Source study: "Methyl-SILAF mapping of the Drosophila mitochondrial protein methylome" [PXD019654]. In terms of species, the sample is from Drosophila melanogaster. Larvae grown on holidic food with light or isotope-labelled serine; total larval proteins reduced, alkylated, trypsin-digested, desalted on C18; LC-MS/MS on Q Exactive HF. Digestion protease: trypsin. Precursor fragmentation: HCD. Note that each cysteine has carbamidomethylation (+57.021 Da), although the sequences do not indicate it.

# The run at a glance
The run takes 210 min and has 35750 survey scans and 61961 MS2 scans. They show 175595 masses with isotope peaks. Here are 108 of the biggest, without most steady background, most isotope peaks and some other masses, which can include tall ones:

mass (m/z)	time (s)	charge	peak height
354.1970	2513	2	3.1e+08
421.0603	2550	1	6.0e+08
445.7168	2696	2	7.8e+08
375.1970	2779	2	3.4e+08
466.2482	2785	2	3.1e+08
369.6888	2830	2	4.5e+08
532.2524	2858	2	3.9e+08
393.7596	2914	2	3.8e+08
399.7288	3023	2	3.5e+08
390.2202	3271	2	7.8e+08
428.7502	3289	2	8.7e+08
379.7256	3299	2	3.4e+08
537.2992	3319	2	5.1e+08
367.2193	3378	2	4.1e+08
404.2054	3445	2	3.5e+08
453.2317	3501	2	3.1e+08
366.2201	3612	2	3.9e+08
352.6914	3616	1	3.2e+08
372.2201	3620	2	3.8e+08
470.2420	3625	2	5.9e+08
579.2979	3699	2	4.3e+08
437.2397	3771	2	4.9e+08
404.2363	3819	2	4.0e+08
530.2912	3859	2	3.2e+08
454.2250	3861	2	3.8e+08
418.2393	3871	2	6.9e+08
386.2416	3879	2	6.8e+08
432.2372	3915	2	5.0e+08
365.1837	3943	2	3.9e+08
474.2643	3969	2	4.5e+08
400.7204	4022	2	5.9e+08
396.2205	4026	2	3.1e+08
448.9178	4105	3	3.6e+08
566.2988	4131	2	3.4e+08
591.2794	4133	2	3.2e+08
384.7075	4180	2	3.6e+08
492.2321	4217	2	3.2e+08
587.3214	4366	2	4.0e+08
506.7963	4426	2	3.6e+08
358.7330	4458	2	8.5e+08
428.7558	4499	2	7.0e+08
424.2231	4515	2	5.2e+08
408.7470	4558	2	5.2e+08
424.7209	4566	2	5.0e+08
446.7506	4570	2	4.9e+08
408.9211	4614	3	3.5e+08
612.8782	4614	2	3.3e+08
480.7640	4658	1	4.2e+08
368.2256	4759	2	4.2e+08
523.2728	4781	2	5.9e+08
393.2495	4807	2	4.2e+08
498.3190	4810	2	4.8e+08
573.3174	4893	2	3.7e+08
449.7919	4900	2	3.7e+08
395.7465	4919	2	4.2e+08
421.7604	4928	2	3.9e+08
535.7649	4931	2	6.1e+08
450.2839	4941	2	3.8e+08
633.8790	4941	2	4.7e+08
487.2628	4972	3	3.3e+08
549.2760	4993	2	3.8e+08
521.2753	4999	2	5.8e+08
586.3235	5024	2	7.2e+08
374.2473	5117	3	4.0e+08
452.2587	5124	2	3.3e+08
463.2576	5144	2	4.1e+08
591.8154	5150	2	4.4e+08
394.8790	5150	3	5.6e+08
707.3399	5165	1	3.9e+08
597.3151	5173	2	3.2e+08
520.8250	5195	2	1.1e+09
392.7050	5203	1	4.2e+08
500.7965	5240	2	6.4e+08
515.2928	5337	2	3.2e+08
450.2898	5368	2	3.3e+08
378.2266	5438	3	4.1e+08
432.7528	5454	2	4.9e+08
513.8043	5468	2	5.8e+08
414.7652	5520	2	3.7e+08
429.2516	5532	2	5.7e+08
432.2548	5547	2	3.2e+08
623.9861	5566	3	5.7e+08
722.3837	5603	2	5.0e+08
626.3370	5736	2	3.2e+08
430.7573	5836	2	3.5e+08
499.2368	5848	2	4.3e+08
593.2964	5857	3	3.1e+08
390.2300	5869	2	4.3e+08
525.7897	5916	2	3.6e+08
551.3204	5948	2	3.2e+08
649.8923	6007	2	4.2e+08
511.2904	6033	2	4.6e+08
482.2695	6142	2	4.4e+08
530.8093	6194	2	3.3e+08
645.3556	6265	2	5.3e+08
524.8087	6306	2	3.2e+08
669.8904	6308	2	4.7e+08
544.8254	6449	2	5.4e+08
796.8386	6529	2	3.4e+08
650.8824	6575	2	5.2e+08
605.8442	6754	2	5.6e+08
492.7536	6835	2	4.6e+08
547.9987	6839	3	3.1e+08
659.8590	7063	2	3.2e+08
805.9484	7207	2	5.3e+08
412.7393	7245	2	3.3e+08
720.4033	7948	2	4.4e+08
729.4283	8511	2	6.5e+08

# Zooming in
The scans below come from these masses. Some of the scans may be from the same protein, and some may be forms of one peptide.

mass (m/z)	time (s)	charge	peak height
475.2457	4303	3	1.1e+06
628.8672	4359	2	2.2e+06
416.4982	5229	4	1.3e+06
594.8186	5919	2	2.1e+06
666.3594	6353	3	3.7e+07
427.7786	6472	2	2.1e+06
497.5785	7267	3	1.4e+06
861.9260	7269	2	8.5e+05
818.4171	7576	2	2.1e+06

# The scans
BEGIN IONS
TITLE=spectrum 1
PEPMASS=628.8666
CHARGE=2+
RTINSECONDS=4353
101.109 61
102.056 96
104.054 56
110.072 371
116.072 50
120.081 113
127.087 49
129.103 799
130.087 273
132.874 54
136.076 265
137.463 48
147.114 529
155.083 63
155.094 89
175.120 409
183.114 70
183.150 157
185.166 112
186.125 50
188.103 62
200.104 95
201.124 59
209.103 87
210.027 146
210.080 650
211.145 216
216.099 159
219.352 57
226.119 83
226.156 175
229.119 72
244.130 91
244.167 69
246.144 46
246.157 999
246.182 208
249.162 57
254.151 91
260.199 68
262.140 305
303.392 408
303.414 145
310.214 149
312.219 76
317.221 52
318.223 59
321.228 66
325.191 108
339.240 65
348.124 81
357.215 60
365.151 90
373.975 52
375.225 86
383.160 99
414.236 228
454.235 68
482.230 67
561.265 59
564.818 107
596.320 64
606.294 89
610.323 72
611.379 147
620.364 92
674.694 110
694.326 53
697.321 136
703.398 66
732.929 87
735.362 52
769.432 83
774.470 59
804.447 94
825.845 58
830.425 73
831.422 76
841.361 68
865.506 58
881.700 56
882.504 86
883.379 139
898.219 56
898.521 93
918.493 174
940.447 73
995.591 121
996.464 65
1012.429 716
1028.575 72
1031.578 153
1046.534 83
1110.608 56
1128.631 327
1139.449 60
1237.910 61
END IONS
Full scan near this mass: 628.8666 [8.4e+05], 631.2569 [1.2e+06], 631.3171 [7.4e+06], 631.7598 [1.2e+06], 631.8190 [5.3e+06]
Assignment: KPINTNTLLDK (prob. 99%)
From: IP03739p (Q4QPS4)
Ions assigned: 101.109 (a1) | 129.103 (y1-H2O) | 130.087 (y1-NH3) | 147.114 (y1) | 226.156 (b2) | 244.130 (y2-H2O) | 262.140 (y2) | 321.228 (b3-H2O) | 325.191 (internal-PIN) | 339.240 (b3) | 357.215 (y3-H2O) | 375.225 (y3) | 564.818 (y10++) | 703.398 (y6) | 804.447 (y7) | 882.504 (b8) | 918.493 (y8) | 995.591 (b9) | 1031.578 (y9) | 1110.608 (b10) | 1128.631 (y10)

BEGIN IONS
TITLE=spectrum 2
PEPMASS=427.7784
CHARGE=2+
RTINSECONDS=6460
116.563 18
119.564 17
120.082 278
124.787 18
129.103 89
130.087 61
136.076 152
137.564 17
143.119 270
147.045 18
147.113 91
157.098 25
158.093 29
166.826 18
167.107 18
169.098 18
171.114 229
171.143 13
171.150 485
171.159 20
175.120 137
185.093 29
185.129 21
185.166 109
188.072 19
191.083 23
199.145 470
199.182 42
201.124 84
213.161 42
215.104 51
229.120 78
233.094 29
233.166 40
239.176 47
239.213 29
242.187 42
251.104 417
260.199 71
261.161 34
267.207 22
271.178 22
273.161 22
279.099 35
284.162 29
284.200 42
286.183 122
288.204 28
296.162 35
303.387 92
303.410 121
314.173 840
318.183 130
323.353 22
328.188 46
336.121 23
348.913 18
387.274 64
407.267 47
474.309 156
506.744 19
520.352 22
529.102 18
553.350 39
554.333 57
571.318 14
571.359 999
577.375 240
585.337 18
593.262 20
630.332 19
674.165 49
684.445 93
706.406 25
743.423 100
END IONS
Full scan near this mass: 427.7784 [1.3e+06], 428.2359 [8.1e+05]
Assignment: GLLPSVLR (prob. 99%)
From: FI24221p1 (CG1628-RB, X4Z298)
Ions assigned: 143.119 (a2) | 158.093 (y1-NH3) | 171.114 (b2) | 175.120 (y1) | 271.178 (y2-NH3) | 284.162 (internal-PSV) | 284.200 (b3) | 286.183 (y5++) | 288.204 (y2) | 387.274 (y3) | 474.309 (y4) | 553.350 (y5-H2O) | 554.333 (y5-NH3) | 571.359 (y5) | 684.445 (y6)

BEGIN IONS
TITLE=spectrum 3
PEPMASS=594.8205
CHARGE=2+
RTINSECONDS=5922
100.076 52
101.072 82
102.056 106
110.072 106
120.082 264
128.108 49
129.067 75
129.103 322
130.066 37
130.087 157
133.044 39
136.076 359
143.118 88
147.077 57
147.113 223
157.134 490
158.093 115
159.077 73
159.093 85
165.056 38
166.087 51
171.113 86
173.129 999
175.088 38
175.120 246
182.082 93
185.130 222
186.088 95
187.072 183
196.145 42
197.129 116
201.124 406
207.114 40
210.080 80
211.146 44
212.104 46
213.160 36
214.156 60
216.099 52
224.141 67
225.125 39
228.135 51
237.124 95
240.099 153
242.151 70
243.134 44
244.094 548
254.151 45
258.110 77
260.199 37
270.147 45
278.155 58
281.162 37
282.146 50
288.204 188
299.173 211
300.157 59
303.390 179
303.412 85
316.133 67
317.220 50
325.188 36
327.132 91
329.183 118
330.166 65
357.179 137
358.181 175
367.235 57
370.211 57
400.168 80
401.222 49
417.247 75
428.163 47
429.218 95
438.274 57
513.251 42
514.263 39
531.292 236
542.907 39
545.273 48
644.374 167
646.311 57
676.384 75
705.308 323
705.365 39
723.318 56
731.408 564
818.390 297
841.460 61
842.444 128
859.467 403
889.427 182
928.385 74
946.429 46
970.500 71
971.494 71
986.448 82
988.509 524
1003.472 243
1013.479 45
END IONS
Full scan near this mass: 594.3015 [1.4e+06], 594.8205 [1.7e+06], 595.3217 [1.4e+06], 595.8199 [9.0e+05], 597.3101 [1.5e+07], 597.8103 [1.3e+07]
Assignment: SLEQSLNELR (prob. 99%)
From: LD25952p (Acbp7, Q9VQI6)
Ions assigned: 101.072 (Imm-Q) | 102.056 (Imm-E) | 158.093 (y1-NH3) | 173.129 (a2) | 175.120 (y1) | 201.124 (b2) | 288.204 (y2) | 329.183 (internal-QSL) | 330.166 (b3) | 357.179 (internal-LNE) | 417.247 (y3) | 514.263 (y4-NH3) | 531.292 (y4) | 644.374 (y5) | 731.408 (y6) | 841.460 (y7-H2O) | 842.444 (y7-NH3) | 859.467 (y7) | 970.500 (y8-H2O) | 988.509 (y8)

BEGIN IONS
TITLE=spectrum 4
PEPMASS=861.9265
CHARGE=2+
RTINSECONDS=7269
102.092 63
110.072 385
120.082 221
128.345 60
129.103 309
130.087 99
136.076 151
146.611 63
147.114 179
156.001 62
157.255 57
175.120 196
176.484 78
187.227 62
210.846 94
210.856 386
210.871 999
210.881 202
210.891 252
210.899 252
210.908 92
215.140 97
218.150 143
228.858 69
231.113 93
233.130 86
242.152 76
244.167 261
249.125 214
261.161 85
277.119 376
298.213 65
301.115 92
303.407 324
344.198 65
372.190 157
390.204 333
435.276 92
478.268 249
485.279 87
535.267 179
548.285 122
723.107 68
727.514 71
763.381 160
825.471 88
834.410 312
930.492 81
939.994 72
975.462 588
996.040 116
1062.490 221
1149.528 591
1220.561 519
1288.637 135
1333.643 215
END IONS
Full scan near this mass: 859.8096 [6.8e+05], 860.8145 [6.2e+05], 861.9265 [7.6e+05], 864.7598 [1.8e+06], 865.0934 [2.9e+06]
Assignment: EFLLASSPDLDISCR (prob. 99%)
From: Migration and invasion enhancer 1 (CG15456-RA, B7FNM1)
Ions assigned: 120.082 (Imm-F) | 175.120 (y1) | 249.125 (a2) | 277.119 (b2) | 298.213 (internal-LLA) | 372.190 (b3-H2O) | 390.204 (b3) | 485.279 (b4-H2O) | 535.267 (y4) | 763.381 (y6) | 975.462 (y8) | 1062.490 (y9) | 1149.528 (y10) | 1220.561 (y11) | 1333.643 (y12)

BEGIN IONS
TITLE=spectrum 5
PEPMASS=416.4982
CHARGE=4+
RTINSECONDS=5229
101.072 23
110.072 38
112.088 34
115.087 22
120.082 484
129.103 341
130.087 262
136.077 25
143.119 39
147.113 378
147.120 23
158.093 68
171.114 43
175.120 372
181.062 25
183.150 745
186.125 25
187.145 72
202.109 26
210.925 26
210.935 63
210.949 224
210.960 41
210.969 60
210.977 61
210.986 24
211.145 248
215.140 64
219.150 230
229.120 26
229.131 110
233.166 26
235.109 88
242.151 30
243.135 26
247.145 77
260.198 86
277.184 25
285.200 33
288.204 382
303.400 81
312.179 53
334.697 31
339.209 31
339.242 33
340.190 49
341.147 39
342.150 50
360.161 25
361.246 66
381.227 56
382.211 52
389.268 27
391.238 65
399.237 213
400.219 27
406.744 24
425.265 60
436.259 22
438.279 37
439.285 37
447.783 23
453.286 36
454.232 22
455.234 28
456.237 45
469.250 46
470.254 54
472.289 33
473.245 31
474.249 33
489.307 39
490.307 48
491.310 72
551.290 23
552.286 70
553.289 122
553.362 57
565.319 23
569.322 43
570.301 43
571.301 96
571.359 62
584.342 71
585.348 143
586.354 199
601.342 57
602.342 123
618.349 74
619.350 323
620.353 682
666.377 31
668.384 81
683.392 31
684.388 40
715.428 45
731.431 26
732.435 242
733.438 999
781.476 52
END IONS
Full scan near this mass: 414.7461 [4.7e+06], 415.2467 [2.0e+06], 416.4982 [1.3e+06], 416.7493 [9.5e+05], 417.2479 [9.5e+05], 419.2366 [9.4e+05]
Relative to scan 1, the neutral mass is about 406.25 Da heavier. The peaks in common include that scan's b3. Moved by the same mass: that scan's y1 to 553.362 (y4 here), y3 to 781.476 (y6 here).
Assignment: KPINTNTLLDKLHR (prob. 90%)
From: IP03739p (Q4QPS4)
Ions assigned: 110.072 (Imm-H) | 112.088 (Imm-R-NH3) | 158.093 (y1-NH3) | 175.120 (y1) | 277.184 (y4++) | 312.179 (y2) | 334.697 (y5++) | 339.242 (b3) | 391.238 (y6++) | 425.265 (y3) | 436.259 (b4-NH3) | 447.783 (y7++) | 453.286 (b4) | 489.307 (y8-H2O++) | 553.362 (y4) | 668.384 (b6) | 781.476 (y6)

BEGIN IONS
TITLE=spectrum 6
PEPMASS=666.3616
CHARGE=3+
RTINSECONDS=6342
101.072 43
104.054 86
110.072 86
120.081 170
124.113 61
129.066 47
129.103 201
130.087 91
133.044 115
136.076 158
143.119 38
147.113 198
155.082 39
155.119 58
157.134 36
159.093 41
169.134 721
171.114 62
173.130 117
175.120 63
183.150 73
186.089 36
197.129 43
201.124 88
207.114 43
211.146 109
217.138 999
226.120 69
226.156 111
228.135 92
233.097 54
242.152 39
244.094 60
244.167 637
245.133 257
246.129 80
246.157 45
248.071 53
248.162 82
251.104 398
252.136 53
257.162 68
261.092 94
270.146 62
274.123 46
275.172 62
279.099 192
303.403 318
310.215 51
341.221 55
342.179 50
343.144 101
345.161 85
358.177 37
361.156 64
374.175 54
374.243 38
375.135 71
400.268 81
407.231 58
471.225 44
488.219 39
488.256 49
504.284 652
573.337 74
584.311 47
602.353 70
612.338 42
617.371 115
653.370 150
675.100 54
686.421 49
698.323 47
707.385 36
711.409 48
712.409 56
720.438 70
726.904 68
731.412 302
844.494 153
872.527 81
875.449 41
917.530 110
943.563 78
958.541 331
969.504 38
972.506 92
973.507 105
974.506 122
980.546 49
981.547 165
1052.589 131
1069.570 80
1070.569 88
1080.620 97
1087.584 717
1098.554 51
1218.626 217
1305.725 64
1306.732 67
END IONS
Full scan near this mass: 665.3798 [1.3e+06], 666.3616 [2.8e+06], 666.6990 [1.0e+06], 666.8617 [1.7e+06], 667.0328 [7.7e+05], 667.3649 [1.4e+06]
Assignment: LSCLAFPQHASVLAQVQK (prob. 90%)
From: Migration and invasion enhancer 1 (CG15456-RA, B7FNM1)
Ions assigned: 101.072 (Imm-Q) | 110.072 (Imm-H) | 120.081 (Imm-F) | 129.103 (y1-H2O) | 130.087 (y1-NH3) | 133.044 (Imm-C(cam)) | 147.113 (y1) | 173.130 (a2) | 201.124 (b2) | 257.162 (y2-H2O) | 275.172 (y2) | 343.144 (b3-H2O) | 361.156 (b3) | 374.243 (y3) | 573.337 (y5) | 653.370 (y12++) | 686.421 (y6) | 726.904 (y13++) | 872.527 (y8) | 943.563 (y9) | 1080.620 (y10) | 1305.725 (y12) | 1306.732 (y12 13C)

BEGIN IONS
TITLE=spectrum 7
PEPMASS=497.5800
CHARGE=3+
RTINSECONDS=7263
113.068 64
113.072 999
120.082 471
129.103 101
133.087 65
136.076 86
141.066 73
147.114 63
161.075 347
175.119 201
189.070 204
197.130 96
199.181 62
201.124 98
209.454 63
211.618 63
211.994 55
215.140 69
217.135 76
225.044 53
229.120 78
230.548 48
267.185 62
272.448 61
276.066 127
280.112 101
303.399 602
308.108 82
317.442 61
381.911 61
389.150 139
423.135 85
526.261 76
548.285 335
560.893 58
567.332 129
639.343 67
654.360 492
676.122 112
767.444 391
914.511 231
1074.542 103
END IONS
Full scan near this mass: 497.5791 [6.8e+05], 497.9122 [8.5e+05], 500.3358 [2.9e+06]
Assignment: GMLDCFLSTYRK (prob. 99%)
From: FI24221p1 (CG1628-RB, X4Z298)
Ions assigned: 120.082 (Imm-F) | 129.103 (y1-H2O) | 136.076 (Imm-Y) | 147.114 (y1) | 161.075 (a2) | 189.070 (b2) | 389.150 (internal-LDC) | 423.135 (internal-DCF) | 567.332 (y4) | 654.360 (y5) | 767.444 (y6) | 914.511 (y7) | 1074.542 (y8)

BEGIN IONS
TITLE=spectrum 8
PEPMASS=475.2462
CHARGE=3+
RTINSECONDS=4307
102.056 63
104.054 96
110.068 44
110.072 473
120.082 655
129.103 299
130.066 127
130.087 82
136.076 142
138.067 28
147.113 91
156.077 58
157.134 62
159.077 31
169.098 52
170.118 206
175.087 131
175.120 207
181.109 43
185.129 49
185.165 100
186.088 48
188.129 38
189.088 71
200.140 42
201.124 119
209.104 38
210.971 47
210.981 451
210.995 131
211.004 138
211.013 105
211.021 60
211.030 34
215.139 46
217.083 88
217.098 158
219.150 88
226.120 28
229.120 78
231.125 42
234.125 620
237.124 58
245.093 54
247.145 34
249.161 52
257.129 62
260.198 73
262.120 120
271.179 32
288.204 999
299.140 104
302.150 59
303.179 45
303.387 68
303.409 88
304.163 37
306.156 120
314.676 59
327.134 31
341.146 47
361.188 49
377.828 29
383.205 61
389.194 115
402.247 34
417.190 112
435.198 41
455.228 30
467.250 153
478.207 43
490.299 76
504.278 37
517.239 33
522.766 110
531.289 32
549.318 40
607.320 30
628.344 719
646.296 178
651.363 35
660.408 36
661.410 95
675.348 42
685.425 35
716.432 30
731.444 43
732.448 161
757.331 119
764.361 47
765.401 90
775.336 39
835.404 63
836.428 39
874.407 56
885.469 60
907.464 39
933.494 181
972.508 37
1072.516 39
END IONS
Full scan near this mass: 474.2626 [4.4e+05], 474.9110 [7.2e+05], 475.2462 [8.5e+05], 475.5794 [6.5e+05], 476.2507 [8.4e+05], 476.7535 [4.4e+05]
Assignment: NFVEPAHPQDIR selected as M+1 (prob. 99%)
From: FI24221p1 (CG1628-RB, X4Z298)
Ions assigned: 102.056 (Imm-E) | 110.072 (Imm-H) | 120.082 (Imm-F) | 169.098 (internal-PA) | 175.120 (y1) | 181.109 (internal-AH-CO) | 201.124 (internal-VE-CO) | 209.104 (internal-AH) | 219.150 (internal-FV-CO) | 226.120 (internal-PQ) | 229.120 (internal-VE) | 234.125 (a2) | 245.093 (b2-NH3) | 247.145 (internal-FV) | 262.120 (b2) | 271.179 (y2-NH3) | 288.204 (y2) | 306.156 (internal-PAH) | 314.676 (y5++) | 341.146 (internal-PQD) | 361.188 (b3) | 383.205 (y6++) | 389.194 (b7-H2O++) | 435.198 (internal-EPAH) | 467.250 (y8++) | 478.207 (internal-HPQD) | 522.766 (y9-H2O++) | 531.289 (y4) | 628.344 (y5) | 646.296 (internal-PAHPQD) | 765.401 (y6) | 933.494 (y8)

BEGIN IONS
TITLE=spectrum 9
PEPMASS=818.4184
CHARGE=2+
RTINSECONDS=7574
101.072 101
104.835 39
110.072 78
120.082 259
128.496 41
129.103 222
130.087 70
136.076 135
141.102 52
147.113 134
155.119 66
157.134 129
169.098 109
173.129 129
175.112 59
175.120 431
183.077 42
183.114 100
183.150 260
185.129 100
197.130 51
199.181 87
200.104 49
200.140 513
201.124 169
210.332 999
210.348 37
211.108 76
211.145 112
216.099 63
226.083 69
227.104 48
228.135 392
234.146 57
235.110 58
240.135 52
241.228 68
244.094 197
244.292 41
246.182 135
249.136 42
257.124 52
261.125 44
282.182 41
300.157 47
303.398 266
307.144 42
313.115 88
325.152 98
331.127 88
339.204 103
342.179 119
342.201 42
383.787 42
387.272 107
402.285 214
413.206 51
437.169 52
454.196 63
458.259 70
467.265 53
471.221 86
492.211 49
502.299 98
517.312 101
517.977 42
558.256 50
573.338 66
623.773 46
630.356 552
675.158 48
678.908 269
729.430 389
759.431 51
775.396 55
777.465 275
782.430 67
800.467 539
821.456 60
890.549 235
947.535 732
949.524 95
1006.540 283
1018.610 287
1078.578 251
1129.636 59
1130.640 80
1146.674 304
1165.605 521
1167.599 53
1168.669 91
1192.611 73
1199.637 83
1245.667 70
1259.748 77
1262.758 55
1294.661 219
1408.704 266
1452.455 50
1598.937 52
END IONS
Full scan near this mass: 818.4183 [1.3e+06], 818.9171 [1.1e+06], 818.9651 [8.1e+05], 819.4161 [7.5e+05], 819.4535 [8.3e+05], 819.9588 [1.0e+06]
Assignment: NLNESMFAVGADIVR (prob. 99%)
From: FI24221p1 (CG1628-RB, X4Z298)
Ions assigned: 120.082 (Imm-F) | 175.120 (y1) | 200.140 (a2) | 211.108 (b2-NH3) | 216.099 (internal-NE-CO) | 226.083 (internal-NE-H2O) | 228.135 (b2) | 244.094 (internal-NE) | 300.157 (internal-ADI) | 313.115 (internal-NES-H2O) | 325.152 (b3-NH3) | 331.127 (internal-NES) | 342.179 (b3) | 387.272 (y3) | 454.196 (b4-NH3) | 471.221 (b4) | 502.299 (y4) | 558.256 (b5) | 573.338 (y5) | 630.356 (y6) | 729.430 (y7) | 800.467 (y8) | 947.535 (y9) | 1078.578 (y10) | 1165.605 (y11) | 1294.661 (y12) | 1408.704 (y13)

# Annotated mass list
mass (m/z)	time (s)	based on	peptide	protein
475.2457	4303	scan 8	NFVEPAHPQDIR selected as M+1	FI24221p1 (X4Z298)
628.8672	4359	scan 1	KPINTNTLLDK	IP03739p (Q4QPS4)
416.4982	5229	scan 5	KPINTNTLLDKLHR	IP03739p (Q4QPS4)
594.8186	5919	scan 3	SLEQSLNELR	Acbp7
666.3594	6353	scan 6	LSCLAFPQHASVLAQVQK	Migration and invasion enhancer 1 (B7FNM1)
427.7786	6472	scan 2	GLLPSVLR	FI24221p1 (X4Z298)
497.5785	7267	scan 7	GMLDCFLSTYRK	FI24221p1 (X4Z298)
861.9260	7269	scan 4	EFLLASSPDLDISCR	Migration and invasion enhancer 1 (B7FNM1)
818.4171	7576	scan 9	NLNESMFAVGADIVR	FI24221p1 (X4Z298)

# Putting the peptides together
- Scans 1 and 5: 2 peptides of IP03739p (Q4QPS4). These scans cover residues 12-25 of its 78 residues.
- Scans 2, 7, 8 and 9: 4 peptides of FI24221p1 (CG1628-RB, X4Z298). These scans cover residues 256-267, 353-364, 455-469 and 479-486 of its 509 residues.
- Scans 4 and 6: 2 peptides of Migration and invasion enhancer 1 (CG15456-RA, B7FNM1). These scans cover residues 34-48 and 68-85 of its 106 residues.